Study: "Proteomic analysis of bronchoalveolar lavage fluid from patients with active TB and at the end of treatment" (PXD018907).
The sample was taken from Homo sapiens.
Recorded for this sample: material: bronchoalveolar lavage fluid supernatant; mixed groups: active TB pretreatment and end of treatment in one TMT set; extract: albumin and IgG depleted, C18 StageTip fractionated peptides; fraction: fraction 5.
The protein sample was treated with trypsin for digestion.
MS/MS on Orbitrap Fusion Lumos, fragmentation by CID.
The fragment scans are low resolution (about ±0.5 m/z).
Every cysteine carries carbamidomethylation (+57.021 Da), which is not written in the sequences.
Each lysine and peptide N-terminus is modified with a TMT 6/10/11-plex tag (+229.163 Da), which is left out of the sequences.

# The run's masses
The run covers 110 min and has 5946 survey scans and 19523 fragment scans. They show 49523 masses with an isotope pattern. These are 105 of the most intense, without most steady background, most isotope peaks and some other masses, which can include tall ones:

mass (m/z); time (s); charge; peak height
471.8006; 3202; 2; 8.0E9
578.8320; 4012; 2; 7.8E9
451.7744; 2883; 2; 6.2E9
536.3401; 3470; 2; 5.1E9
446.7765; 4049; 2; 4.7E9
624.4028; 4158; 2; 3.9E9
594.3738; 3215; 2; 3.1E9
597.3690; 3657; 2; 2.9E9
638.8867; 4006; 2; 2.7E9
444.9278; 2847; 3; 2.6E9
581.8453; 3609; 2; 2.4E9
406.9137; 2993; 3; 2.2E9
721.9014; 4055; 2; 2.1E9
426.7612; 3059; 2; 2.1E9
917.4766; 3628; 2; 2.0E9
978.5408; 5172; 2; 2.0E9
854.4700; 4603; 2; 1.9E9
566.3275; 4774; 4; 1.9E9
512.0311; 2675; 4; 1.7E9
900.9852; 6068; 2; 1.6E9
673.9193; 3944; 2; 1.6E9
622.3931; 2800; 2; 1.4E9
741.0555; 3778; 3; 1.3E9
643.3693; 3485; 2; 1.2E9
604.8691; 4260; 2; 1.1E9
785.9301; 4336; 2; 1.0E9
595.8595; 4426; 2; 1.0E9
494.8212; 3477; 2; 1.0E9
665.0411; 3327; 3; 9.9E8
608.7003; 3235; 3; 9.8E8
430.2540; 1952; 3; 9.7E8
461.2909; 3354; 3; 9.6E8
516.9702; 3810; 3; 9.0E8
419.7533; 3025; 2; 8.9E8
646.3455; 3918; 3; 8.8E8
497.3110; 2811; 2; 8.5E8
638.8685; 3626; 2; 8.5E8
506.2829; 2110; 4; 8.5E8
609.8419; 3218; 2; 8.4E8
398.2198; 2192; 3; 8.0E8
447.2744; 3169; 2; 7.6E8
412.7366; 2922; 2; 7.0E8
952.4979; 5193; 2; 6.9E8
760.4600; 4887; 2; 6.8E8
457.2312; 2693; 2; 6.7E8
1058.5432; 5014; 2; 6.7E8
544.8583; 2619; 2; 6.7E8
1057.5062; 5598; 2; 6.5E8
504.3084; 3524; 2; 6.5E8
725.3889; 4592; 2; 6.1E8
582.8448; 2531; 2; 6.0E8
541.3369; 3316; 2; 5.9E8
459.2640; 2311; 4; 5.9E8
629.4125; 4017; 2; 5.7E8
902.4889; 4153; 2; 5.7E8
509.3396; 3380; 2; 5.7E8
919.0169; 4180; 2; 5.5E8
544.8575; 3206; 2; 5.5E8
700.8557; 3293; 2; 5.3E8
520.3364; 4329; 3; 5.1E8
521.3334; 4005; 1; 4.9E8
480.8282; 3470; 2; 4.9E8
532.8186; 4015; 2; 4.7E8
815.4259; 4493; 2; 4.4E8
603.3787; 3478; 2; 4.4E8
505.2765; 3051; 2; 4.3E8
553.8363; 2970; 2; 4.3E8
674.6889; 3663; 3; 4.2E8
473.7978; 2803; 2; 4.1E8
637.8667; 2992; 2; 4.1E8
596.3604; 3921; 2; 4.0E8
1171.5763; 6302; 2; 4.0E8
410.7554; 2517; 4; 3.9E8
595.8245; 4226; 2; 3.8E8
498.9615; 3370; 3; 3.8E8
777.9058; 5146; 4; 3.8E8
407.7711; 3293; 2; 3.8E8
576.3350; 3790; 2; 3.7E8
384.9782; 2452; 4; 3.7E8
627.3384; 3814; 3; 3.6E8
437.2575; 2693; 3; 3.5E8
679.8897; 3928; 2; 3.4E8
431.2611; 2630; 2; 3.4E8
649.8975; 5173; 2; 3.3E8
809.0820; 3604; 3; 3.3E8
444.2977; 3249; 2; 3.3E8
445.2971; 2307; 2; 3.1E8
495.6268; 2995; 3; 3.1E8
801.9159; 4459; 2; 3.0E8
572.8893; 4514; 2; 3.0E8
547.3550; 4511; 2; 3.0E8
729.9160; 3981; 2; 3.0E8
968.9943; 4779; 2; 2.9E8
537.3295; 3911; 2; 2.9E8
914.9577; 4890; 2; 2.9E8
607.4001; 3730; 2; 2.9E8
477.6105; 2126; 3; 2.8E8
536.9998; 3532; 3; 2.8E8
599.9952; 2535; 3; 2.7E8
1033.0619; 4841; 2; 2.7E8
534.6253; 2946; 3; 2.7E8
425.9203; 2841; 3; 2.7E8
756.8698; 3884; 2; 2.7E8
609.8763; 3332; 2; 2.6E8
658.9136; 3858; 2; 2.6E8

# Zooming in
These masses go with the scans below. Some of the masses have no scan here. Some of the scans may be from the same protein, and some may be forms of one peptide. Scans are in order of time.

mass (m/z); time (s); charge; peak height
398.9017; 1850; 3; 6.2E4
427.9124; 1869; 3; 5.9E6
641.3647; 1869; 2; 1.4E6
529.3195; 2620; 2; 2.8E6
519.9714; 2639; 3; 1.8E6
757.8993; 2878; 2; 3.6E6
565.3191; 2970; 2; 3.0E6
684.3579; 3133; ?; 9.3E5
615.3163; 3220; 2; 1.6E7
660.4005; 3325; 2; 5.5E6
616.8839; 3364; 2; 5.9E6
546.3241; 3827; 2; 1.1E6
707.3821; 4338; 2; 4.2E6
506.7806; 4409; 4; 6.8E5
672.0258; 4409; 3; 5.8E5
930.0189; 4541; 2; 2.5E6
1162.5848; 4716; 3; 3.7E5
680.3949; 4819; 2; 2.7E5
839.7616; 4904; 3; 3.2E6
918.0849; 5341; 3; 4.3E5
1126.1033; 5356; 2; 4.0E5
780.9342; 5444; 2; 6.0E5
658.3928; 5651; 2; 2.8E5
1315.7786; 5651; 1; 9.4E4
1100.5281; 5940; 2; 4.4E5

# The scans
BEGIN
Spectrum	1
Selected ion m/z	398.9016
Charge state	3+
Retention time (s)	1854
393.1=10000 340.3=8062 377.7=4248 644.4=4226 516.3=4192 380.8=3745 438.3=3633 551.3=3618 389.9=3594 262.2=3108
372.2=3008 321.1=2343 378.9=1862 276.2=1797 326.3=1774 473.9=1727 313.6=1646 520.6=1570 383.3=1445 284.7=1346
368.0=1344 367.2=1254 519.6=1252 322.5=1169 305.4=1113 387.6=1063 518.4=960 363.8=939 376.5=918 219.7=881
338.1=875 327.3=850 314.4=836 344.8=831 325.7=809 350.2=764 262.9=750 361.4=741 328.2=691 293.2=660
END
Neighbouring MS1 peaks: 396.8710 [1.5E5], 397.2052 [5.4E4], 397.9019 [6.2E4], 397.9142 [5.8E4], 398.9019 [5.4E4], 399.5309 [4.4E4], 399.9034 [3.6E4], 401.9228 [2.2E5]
Putative peptide: HALQLNNR
Confidence: 85%
Alternatives: none close
Protein: Complement C4-A (C4A, P0C0L4) (or a close relative)
Ions assigned: 219.7 [b2(2+)], 276.2 [b3(2+)], 340.3 [b4(2+)], 367.2 [b1], 393.1 [p-18(3+)], 438.3 [b2], 516.3 [y4], 551.3 [b3], 644.4 [y5]

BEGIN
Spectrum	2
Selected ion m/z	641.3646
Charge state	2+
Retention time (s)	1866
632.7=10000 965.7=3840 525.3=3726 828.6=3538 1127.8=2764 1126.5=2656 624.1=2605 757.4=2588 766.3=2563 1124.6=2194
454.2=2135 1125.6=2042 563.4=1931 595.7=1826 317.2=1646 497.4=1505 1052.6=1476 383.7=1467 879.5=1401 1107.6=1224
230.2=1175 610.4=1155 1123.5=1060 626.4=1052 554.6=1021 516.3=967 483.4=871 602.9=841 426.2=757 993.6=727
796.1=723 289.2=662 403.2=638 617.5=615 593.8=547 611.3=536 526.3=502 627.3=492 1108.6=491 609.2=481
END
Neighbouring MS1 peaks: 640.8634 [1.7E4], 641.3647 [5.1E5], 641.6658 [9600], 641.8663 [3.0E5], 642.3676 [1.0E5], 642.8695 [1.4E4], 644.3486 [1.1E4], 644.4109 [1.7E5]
Compared with scan 1, this peptide measures about 87.03 Da heavier. Recurring here: scan 1's y4. Moved by the same mass, divided by the ion's charge: that scan's b1 to 454.2 (b2 here), b2 to 525.3 (b3 here), b4(2+) to 383.7 (b5(2+) here).
Putative peptide: SHALQLNNR
Confidence: 99%
Alternatives: none close
Protein: Complement C4-A (C4A, P0C0L4) (or a close relative)
Ions assigned: 317.2 [b1], 383.7 [b5(2+)], 403.2 [y3], 426.2 [a2], 454.2 [b2], 483.4 [y8(2+)], 497.4 [b7(2+) or a3], 516.3 [y4], 525.3 [b3], 526.3 [b3 iso1], 554.6 [b8(2+)], 610.4 [a4], 632.7 [p-18(2+)], 757.4 [y6], 766.3 [b5], 828.6 [y7], 879.5 [b6], 965.7 [y8], 993.6 [b7], 1107.6 [b8], 1108.6 [b8 iso1]

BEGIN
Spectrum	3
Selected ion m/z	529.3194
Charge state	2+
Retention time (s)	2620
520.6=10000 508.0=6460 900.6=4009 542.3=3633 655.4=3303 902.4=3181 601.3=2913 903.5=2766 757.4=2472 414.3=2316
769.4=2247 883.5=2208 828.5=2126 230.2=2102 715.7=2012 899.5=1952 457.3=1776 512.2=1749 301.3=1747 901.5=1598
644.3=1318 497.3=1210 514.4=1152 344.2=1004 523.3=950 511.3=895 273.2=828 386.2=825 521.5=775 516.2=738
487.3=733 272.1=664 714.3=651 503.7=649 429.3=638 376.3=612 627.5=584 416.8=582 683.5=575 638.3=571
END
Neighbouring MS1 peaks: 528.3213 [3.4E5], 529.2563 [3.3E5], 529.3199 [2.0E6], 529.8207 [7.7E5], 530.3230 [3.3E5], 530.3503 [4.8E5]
Against scan 1, this peptide measures about 137.06 Da lighter. The peaks in common include scan 1's y4 and y5. Moved by the same mass: that scan's b2 to 301.3 (b1 here), b3 to 414.3 (b2 here).
Putative peptide: ALQLNNR
Confidence: 99%
Alternatives: none close
Protein: Complement C4-A (C4A, P0C0L4) (or a close relative)
Ions assigned: 272.1 [y2-17], 273.2 [a1], 301.3 [b1], 386.2 [a2], 414.3 [b2], 514.4 [a3], 516.2 [y4], 520.6 [p-18(2+)], 542.3 [b3], 627.5 [a4], 638.3 [b4-17], 644.3 [y5], 655.4 [b4], 757.4 [y6], 769.4 [b5], 883.5 [b6]

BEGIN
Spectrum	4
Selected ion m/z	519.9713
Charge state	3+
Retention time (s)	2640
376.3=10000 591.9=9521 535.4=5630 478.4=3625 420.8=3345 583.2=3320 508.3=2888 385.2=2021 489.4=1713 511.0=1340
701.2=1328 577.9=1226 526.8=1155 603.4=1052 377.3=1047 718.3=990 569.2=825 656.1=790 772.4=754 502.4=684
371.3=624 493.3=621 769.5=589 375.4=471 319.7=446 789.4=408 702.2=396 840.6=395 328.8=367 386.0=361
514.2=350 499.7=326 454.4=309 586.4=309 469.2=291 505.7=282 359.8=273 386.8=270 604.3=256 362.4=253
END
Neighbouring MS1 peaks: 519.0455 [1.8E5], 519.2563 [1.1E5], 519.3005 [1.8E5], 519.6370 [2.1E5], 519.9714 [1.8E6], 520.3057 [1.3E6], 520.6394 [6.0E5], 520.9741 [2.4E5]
Putative peptide: HTSTLADNIK
Confidence: 99%
Alternatives: none close
Protein: Protein LEG1 homolog (LEG1, Q6P5S2)
Ions assigned: 328.8 [b4(2+)], 359.8 [y4(2+)], 376.3 [y1], 377.3 [y1 iso1], 385.2 [b5(2+)], 420.8 [b6(2+)], 469.2 [b7-18(2+)], 478.4 [b7(2+)], 489.4 [y2], 502.4 [y7(2+)], 526.8 [b8-17(2+) or b8-18(2+)], 535.4 [b8(2+)], 583.2 [b9-18(2+) or b9-17(2+)], 591.9 [b9(2+)], 603.4 [y3], 604.3 [y3 iso1], 718.3 [y4], 769.5 [b5], 789.4 [y5]

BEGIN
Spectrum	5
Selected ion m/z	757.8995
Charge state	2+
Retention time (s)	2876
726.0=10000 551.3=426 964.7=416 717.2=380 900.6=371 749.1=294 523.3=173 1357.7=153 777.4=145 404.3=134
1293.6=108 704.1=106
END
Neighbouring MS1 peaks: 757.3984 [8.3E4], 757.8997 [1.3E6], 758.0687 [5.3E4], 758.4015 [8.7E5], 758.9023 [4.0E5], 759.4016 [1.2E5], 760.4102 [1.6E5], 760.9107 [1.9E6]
Putative peptide: SSFPETM[Oxidation]NK
Confidence: 90%
Alternatives: none close
Protein: Protein LEG1 homolog (LEG1, Q6P5S2)
Ions assigned: 404.3 [b2], 523.3 [a3], 551.3 [b3], 749.1 [p-18(2+)], 777.4 [b5], 964.7 [y6]

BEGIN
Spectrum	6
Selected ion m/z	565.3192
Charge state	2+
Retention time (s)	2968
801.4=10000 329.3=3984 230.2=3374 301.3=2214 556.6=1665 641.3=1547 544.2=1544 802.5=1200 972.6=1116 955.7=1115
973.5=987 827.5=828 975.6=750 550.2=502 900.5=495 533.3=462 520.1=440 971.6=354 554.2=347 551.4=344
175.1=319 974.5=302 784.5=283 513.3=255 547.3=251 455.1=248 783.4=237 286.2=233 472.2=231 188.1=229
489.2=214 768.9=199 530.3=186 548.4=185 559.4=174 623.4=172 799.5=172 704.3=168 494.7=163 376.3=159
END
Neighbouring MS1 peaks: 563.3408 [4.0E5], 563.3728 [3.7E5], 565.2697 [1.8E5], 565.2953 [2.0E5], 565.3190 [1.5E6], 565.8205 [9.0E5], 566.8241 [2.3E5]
Putative peptide: VPSQWQR
Confidence: 99%
Alternatives: none close
Protein: Cathepsin S (CTSS, P25774)
Ions assigned: 175.1 [y1], 286.2 [y2-17], 301.3 [a1], 329.3 [b1], 472.2 [y3-17], 489.2 [y3], 513.3 [b3], 556.6 [p-18(2+)], 623.4 [b4-18], 641.3 [b4], 783.4 [y6-18], 784.5 [y6-17], 801.4 [y6], 802.5 [y6 iso1], 827.5 [b5], 955.7 [b6]

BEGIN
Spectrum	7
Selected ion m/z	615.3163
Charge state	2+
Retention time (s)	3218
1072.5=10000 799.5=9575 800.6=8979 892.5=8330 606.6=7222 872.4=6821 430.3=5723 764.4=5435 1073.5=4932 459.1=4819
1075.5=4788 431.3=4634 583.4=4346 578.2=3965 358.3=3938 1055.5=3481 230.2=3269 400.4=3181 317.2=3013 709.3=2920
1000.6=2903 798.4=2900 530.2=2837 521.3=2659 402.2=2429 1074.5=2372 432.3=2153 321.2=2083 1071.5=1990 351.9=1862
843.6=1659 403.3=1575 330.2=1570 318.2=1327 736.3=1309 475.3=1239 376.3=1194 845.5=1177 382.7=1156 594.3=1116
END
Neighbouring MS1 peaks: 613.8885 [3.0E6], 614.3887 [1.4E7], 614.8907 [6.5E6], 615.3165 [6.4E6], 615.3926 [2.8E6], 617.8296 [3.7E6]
Putative peptide: QYGWQYR
Confidence: 99%
Alternatives: none close
Protein: Protein LEG1 homolog (LEG1, Q6P5S2)
Ions assigned: 321.2 [y2-17], 330.2 [a1], 358.3 [b1], 521.3 [b2], 578.2 [b3], 606.6 [p-18(2+)], 709.3 [y5], 736.3 [a4], 764.4 [b4], 872.4 [y6], 892.5 [b5], 1055.5 [b6]

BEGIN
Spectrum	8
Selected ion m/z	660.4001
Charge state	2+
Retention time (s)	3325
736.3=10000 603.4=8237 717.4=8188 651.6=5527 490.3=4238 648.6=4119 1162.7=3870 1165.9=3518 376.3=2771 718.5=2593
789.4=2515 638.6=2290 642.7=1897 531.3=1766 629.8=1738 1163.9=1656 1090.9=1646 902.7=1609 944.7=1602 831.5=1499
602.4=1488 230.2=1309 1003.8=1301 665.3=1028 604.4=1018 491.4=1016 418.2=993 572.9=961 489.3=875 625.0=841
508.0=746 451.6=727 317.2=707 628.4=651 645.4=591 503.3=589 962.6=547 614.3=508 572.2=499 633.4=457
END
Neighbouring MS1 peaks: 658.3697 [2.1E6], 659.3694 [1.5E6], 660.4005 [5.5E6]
Compared with scan 4, this peptide measures about 238.11 Da lighter. Recurring here: scan 4's y1, y2, y3 and y5. Shifted by that mass: scan 4's b5 to 531.3 (b3 here).
Putative peptide: STLADNIK
Confidence: 99%
Alternatives: none close
Protein: Protein LEG1 homolog (LEG1, Q6P5S2)
Ions assigned: 317.2 [b1], 376.3 [y1], 418.2 [b2], 489.3 [y2], 503.3 [a3], 531.3 [b3], 602.4 [b4], 603.4 [y3], 604.4 [y3 iso1], 651.6 [p-18(2+)], 717.4 [b5], 789.4 [y5], 831.5 [b6], 902.7 [y6], 944.7 [b7], 1003.8 [y7]

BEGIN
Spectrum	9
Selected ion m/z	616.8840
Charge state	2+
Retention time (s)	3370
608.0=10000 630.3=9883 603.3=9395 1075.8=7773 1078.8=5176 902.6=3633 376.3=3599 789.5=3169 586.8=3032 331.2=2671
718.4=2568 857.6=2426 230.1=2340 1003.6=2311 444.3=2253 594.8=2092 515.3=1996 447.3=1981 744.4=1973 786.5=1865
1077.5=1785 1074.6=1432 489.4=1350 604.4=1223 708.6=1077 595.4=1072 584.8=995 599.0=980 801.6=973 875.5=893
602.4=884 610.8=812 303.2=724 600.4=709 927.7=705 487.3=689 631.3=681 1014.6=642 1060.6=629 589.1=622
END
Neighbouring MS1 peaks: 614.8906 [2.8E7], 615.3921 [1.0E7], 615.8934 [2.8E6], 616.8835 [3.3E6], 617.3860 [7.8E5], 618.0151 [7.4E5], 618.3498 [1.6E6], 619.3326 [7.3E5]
Compared with scan 8, the neutral mass is about 87.03 Da lighter. Recurring here: that scan's y1, y2, y3, y5 and y6. Moved by the same mass: that scan's b2 to 331.2 (b1 here), b3 to 444.3 (b2 here), b4 to 515.3 (b3 here), b5 to 630.3 (b4 here), b6 to 744.4 (b5 here).
Putative peptide: TLADNIK
Confidence: 99%
Alternatives: none close
Protein: Protein LEG1 homolog (LEG1, Q6P5S2)
Ions assigned: 303.2 [a1], 331.2 [b1], 376.3 [y1], 444.3 [b2], 487.3 [a3], 489.4 [y2], 515.3 [b3], 602.4 [a4], 603.3 [y3], 604.4 [y3 iso1], 608.0 [p-18(2+)], 630.3 [b4], 631.3 [b4 iso1], 718.4 [y4], 744.4 [b5], 789.5 [y5], 857.6 [b6], 902.6 [y6]

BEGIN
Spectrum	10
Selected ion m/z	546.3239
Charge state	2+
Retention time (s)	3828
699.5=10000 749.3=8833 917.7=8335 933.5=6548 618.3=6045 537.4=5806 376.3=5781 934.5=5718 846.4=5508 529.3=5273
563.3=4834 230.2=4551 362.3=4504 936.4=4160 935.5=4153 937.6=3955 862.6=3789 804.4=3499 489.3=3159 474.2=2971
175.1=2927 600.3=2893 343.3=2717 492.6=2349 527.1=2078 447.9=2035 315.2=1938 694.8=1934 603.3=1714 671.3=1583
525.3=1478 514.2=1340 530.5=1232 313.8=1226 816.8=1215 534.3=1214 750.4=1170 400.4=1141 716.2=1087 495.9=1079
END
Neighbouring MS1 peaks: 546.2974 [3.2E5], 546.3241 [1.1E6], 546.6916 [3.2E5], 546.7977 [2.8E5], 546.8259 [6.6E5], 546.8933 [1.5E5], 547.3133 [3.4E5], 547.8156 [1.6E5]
Putative peptide: IGEAVFAR
Confidence: 99%
Alternatives: none close
Protein: 6-phosphogluconate dehydrogenase, decarboxylating (PGD, P52209)
Ions assigned: 175.1 [y1], 315.2 [a1], 343.3 [b1], 400.4 [b2], 529.3 [b3], 537.4 [p-18(2+)], 563.3 [y5], 600.3 [b4], 699.5 [b5], 749.3 [y7], 750.4 [y7 iso1], 846.4 [b6], 917.7 [b7]

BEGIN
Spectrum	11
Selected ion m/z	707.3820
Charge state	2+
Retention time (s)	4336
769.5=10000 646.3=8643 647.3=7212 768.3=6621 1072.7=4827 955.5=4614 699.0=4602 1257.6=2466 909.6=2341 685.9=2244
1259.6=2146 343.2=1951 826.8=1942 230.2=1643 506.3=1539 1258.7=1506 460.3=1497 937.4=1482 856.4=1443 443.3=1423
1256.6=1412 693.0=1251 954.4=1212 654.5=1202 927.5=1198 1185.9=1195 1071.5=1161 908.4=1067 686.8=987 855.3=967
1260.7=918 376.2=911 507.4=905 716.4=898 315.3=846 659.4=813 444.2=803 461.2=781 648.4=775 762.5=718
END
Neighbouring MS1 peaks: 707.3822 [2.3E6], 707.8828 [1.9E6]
Putative peptide: LYFDSVPTSR
Confidence: 99%
Alternatives: none close
Protein: Complement C4-A (C4A, P0C0L4) (or a close relative)
Ions assigned: 343.2 [b1], 443.3 [y4-17], 460.3 [y4], 506.3 [b2], 646.3 [y6], 768.3 [b4], 855.3 [b5], 908.4 [y8], 954.4 [b6], 1071.5 [y9]

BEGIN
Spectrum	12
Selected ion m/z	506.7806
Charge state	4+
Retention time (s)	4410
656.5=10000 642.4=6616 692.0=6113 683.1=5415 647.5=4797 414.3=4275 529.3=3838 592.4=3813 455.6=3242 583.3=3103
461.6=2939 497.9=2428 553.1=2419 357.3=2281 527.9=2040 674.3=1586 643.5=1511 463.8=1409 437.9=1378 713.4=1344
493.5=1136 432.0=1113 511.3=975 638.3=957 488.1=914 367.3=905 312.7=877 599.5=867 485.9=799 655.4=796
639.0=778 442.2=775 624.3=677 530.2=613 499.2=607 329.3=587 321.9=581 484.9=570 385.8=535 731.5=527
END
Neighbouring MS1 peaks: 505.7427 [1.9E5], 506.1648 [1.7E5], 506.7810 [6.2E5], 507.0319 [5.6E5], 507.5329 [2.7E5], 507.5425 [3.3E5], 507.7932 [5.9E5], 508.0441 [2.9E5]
Putative peptide: VLSLAQEQVGGSPEK + an aluminium ion in place of three protons (+23.958 Da) (site open)
Confidence: 90%
Alternatives: none close
Protein: Complement C4-A (C4A, P0C0L4) (or a close relative)
Ions assigned: 357.3 [y4(2+) or b5(2+)], 385.8 [y5(2+)], 414.3 [a2], 442.2 [b2], 463.8 [y7(2+)], 485.9 [b7(2+)], 511.3 [b3-18], 527.9 [y8(2+)], 529.3 [b3 or y2], 592.4 [y9(2+)], 599.5 [b9(2+)], 624.3 [b4-18], 642.4 [b4], 643.5 [b4 iso1], 647.5 [b11-18(2+) or y10-18(2+)], 656.5 [b11(2+) or y10(2+)], 692.0 [y11(2+)], 713.4 [b5]

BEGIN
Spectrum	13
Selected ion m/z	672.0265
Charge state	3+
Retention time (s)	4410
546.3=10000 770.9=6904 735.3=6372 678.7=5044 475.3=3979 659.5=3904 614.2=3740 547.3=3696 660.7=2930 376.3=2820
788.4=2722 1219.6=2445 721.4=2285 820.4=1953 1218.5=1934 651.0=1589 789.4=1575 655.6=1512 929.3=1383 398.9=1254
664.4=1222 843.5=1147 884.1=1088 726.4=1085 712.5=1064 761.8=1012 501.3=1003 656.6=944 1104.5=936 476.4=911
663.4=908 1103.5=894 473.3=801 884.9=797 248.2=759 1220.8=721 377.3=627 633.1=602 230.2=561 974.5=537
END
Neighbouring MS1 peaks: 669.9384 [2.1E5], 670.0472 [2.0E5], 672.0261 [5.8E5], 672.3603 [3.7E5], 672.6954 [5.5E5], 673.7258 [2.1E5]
Putative peptide: N[Deamidated]LTNDWEDHLAVK
Confidence: 65%
Alternatives: NLTN[Deamidated]DWEDHLAVK 35%
Positional isomers that this scan does not fully resolve.
Protein: Heat shock protein HSP 90-alpha A2 (HSP90AA2P, Q14568)
Ions assigned (first sequence): 376.3 [y1], 377.3 [y1 iso1], 398.9 [y5(2+)], 475.3 [y2], 476.4 [y2 iso1], 546.3 [y3], 547.3 [y3 iso1], 614.2 [y8(2+)], 659.5 [y4], 678.7 [b9(2+)], 735.3 [b10(2+)], 788.4 [b5], 789.4 [b5 iso1], 820.4 [b12(2+)], 974.5 [b6], 1103.5 [b7], 1218.5 [b8]

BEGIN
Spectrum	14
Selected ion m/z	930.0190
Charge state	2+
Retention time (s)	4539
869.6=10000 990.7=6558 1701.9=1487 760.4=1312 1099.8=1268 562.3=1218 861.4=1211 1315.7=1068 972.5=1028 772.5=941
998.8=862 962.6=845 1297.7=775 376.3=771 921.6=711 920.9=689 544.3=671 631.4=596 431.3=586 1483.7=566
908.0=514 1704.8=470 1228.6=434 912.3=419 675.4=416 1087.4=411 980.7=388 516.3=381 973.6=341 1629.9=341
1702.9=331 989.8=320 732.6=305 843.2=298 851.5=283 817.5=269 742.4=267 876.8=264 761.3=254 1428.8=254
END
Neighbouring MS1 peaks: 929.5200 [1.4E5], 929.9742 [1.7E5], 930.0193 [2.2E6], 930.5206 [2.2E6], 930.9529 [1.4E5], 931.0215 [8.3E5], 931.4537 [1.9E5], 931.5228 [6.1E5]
Putative peptide: SNLSETEPPLWK
Confidence: 99%
Alternatives: none close
Protein: Protein LEG1 homolog (LEG1, Q6P5S2)
Ions assigned: 376.3 [y1], 431.3 [b2], 516.3 [a3], 562.3 [y2], 631.4 [b4], 675.4 [y3], 742.4 [b5-18], 760.4 [b5], 761.3 [b5 iso1], 772.5 [y4], 851.5 [y5-18], 861.4 [b6], 869.6 [y5], 972.5 [b7-18], 990.7 [b7], 998.8 [y6], 1087.4 [b8], 1099.8 [y7], 1228.6 [y8], 1315.7 [y9], 1428.8 [y10], 1483.7 [b11]

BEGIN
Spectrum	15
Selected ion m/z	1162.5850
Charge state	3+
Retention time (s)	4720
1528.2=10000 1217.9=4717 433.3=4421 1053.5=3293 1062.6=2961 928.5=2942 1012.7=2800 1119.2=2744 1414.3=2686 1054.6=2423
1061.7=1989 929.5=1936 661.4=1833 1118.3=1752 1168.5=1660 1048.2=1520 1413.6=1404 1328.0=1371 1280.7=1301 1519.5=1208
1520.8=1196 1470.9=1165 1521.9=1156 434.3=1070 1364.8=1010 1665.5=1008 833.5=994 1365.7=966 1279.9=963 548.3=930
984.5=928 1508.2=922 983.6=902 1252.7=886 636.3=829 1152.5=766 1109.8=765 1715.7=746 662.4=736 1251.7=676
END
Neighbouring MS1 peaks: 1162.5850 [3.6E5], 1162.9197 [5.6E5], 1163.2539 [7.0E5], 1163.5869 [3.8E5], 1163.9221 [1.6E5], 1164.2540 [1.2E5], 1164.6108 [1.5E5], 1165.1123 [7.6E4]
Putative peptide: SGVYYEPSCTQNVNHGVLVVGYGDLN[Deamidated]GK
Confidence: 90%
Alternatives: none close
Protein: Cathepsin S (CTSS, P25774)
Ions assigned: 433.3 [y2], 434.3 [y2 iso1], 548.3 [y3], 636.3 [b4], 661.4 [y4], 662.4 [y4 iso1], 833.5 [y6], 928.5 [b6], 929.5 [b6 iso1], 983.6 [b15(2+)], 984.5 [y17-17(2+) or y17-18(2+)], 1048.2 [y18-18(2+)], 1053.5 [y8], 1054.6 [y8 iso1], 1061.7 [b17(2+)], 1109.8 [b18-17(2+)], 1118.3 [b18(2+)], 1152.5 [y9], 1251.7 [y10], 1279.9 [y22(2+)], 1364.8 [y11], 1365.7 [y11 iso1], 1413.6 [b24(2+)], 1520.8 [y13], 1521.9 [y13 iso1]

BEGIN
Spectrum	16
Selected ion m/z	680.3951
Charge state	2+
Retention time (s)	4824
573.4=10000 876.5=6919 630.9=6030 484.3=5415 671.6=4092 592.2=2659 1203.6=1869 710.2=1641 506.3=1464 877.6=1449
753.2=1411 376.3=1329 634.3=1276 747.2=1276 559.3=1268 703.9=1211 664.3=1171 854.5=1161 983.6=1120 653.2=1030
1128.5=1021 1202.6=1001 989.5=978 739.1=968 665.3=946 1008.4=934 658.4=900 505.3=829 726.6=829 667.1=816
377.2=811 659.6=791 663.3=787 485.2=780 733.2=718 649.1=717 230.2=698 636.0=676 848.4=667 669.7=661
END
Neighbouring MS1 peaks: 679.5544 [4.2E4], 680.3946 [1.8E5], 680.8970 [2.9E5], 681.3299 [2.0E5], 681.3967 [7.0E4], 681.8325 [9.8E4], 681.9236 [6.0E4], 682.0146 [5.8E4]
Putative peptide: FEQLELRPV
Confidence: 99%
Alternatives: none close
Protein: Complement C4-A (C4A, P0C0L4) (or a close relative)
Ions assigned: 377.2 [b1], 484.3 [y4], 485.2 [y4 iso1], 506.3 [b2], 573.4 [b7(2+)], 634.3 [b3], 671.6 [p-18(2+)], 726.6 [y6], 848.4 [a5], 854.5 [y7], 876.5 [b5], 877.6 [b5 iso1], 983.6 [y8], 989.5 [b6], 1128.5 [b7-17]

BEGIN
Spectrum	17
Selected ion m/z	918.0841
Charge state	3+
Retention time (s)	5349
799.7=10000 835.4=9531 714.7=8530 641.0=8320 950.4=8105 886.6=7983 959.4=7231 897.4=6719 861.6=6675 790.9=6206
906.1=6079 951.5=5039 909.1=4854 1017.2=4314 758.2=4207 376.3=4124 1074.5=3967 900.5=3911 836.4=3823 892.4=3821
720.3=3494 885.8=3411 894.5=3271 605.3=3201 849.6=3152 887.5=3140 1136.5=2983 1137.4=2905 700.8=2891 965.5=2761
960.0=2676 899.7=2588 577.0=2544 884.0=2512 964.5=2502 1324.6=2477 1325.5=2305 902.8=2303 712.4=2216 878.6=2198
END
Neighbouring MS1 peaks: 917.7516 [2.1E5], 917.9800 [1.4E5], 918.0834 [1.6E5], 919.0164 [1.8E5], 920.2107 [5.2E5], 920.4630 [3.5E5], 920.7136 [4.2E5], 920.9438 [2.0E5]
Putative peptide: GFGDGYNGYGGGPGGGNFGGSPGYGGGR[Dimethyl]
Confidence: 35%
Alternatives: none close
Protein: Heterogeneous nuclear ribonucleoproteins A2/B1 (HNRNPA2B1, P22626), if the peptide is right
Ions assigned: 835.4 [y9], 836.4 [y9 iso1], 878.6 [y20(2+)], 892.4 [y10], 950.4 [b19-18(2+)], 959.4 [b19(2+)], 1136.5 [y12-17], 1324.6 [y15], 1325.5 [y15 iso1]

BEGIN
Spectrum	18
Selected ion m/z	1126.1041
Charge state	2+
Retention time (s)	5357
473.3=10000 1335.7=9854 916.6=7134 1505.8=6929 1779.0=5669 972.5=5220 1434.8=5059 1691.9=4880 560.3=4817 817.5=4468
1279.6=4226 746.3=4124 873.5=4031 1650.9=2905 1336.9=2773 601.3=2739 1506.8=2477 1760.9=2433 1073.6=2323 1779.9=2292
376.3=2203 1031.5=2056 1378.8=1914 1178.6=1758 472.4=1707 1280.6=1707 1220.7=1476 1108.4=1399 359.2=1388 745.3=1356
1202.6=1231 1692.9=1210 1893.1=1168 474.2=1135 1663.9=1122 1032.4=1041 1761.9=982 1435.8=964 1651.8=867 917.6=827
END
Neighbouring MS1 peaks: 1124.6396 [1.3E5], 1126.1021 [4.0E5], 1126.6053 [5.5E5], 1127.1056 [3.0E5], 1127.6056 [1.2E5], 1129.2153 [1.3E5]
Putative peptide: EIEGSQVTFDVAWSPK
Confidence: 99%
Alternatives: none close
Protein: Di-N-acetylchitobiase (CTBS, Q01459)
Ions assigned: 359.2 [b1], 376.3 [y1], 472.4 [b2], 473.3 [y2], 474.2 [y2 iso1], 560.3 [y3], 601.3 [b3], 745.3 [b5], 746.3 [y4], 817.5 [y5], 873.5 [b6], 916.6 [y6], 917.6 [y6 iso1], 972.5 [b7], 1031.5 [y7], 1032.4 [y7 iso1], 1073.6 [b8], 1178.6 [y8], 1202.6 [b9-18], 1220.7 [b9], 1279.6 [y9], 1280.6 [y9 iso1], 1335.7 [b10], 1336.9 [b10 iso1], 1378.8 [y10], 1434.8 [b11], 1435.8 [b11 iso1], 1505.8 [b12], 1506.8 [y11], 1650.9 [y13], 1651.8 [y13 iso1], 1663.9 [a13], 1691.9 [b13], 1692.9 [b13 iso1], 1760.9 [b14-18], 1779.0 [b14], 1779.9 [y14], 1893.1 [y15]

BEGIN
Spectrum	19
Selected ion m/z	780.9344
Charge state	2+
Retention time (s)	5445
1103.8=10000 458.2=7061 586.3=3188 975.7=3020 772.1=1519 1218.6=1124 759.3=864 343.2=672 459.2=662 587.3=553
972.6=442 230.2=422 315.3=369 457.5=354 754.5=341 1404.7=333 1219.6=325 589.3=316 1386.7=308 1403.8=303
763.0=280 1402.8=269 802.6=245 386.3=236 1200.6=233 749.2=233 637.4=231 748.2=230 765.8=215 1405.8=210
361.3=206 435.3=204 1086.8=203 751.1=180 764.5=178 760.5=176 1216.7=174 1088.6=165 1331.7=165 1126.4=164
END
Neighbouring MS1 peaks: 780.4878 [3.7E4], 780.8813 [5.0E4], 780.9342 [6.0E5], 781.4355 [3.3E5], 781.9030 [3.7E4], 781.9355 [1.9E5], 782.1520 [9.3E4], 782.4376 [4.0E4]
Putative peptide: LN[Deamidated]MGITDLQGLR
Confidence: 99%
Alternatives: none close
Protein: Complement C4-A (C4A, P0C0L4) (or a close relative)
Ions assigned: 315.3 [a1], 343.2 [b1], 458.2 [b2], 459.2 [b2 iso1], 586.3 [y5], 587.3 [y5 iso1], 589.3 [b3], 759.3 [b5], 772.1 [p-18(2+)], 802.6 [y7], 972.6 [y9], 1088.6 [b8], 1200.6 [y11-18], 1216.7 [b9], 1218.6 [y11], 1219.6 [y11 iso1], 1386.7 [b11]

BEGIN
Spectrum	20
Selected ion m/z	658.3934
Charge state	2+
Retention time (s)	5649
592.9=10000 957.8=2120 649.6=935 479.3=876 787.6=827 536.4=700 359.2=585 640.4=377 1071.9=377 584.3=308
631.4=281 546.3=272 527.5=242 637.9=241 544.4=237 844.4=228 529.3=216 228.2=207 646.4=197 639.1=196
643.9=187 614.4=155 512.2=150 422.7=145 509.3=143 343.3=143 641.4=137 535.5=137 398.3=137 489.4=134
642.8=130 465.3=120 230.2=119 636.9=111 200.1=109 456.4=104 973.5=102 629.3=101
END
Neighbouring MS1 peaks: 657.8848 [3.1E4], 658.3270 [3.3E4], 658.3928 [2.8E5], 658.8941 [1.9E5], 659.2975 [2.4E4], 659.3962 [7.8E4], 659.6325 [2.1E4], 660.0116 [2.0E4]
Putative peptide: TTNIQGINLL
Confidence: 99%
Alternatives: none close
Protein: Complement C4-A (C4A, P0C0L4) (or a close relative)
Ions assigned: 228.2 [y2-17], 359.2 [y3], 546.3 [b3], 631.4 [a4], 640.4 [y6-17], 649.6 [p-18(2+)], 787.6 [b5], 844.4 [b6], 957.8 [b7], 1071.9 [b8]

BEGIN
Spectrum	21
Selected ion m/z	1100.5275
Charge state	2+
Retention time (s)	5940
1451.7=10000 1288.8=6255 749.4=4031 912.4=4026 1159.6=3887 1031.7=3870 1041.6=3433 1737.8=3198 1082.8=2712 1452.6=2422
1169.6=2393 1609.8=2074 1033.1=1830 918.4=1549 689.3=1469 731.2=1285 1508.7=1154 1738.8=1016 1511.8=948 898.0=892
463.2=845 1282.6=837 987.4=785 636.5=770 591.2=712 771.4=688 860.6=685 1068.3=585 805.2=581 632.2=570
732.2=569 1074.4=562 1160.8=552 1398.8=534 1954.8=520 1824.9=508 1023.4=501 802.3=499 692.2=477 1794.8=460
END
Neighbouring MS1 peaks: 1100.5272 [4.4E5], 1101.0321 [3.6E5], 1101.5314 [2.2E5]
Putative peptide: AQLNDFLQEYGTQGCQV
Confidence: 99%
Alternatives: none close
Protein: Complement C4-A (C4A, P0C0L4) (or a close relative)
Ions assigned: 463.2 [y4], 591.2 [y5], 692.2 [y6], 731.2 [y7-18], 749.4 [y7], 771.4 [b5], 912.4 [y8], 918.4 [b6], 1023.4 [y9-18], 1031.7 [b7], 1041.6 [y9], 1159.6 [b8], 1160.8 [b8 iso1], 1169.6 [y10], 1282.6 [y11], 1288.8 [b9], 1451.7 [b10], 1452.6 [b10 iso1], 1508.7 [b11], 1609.8 [b12], 1737.8 [b13], 1738.8 [b13 iso1], 1794.8 [b14], 1954.8 [b15]

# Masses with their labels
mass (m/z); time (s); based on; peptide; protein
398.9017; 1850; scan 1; HALQLNNR; C4A (or a close relative)
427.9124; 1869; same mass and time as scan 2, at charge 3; SHALQLNNR; C4A (or a close relative)
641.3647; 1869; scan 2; SHALQLNNR; C4A (or a close relative)
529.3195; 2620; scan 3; ALQLNNR; C4A (or a close relative)
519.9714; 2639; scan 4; HTSTLADNIK; LEG1
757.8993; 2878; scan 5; SSFPETM[Oxidation]NK; LEG1
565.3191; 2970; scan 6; VPSQWQR; CTSS
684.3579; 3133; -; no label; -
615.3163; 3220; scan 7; QYGWQYR; LEG1
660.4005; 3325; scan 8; STLADNIK; LEG1
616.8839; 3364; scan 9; TLADNIK; LEG1
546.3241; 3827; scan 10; IGEAVFAR; PGD
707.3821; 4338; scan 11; LYFDSVPTSR; C4A (or a close relative)
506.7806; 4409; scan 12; VLSLAQEQVGGSPEK with an aluminium ion in place of three protons (+23.958 Da); the site is not settled; C4A (or a close relative)
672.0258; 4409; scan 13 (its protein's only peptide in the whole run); N[Deamidated]LTNDWEDHLAVK (site uncertain); HSP90AA2P (rests on one peptide)
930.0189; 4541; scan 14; SNLSETEPPLWK; LEG1
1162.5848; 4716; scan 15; SGVYYEPSCTQNVNHGVLVVGYGDLN[Deamidated]GK; CTSS
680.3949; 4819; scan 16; FEQLELRPV; C4A (or a close relative)
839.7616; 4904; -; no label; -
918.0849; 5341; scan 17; GFGDGYNGYGGGPGGGNFGGSPGYGGGR[Dimethyl] (only a guess); HNRNPA2B1, if the peptide is right
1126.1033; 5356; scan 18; EIEGSQVTFDVAWSPK; CTBS
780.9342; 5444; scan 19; LN[Deamidated]MGITDLQGLR; C4A (or a close relative)
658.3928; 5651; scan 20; TTNIQGINLL; C4A (or a close relative)
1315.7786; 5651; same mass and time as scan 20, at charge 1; TTNIQGINLL; C4A (or a close relative)
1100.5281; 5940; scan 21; AQLNDFLQEYGTQGCQV; C4A (or a close relative)

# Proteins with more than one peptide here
- Scans 1, 2, 3, 11, 12, 16, 19, 20 and 21: 9 peptides of Complement C4-A (C4A, P0C0L4). These scans cover residues 124-133, 326-337, 846-854, 1085-1099, 1341-1349, 1524-1533 and 1728-1744 of its 1744 residues. Each could also come from a close relative.
- Scans 4, 5, 7, 8, 9 and 14: 6 peptides of Protein LEG1 homolog (LEG1, Q6P5S2). These scans cover residues 23-34, 93-99, 177-185 and 211-220 of its 330 residues.
- Scans 6 and 15: 2 peptides of Cathepsin S (CTSS, P25774). These scans cover residues 97-103 and 264-291 of its 331 residues.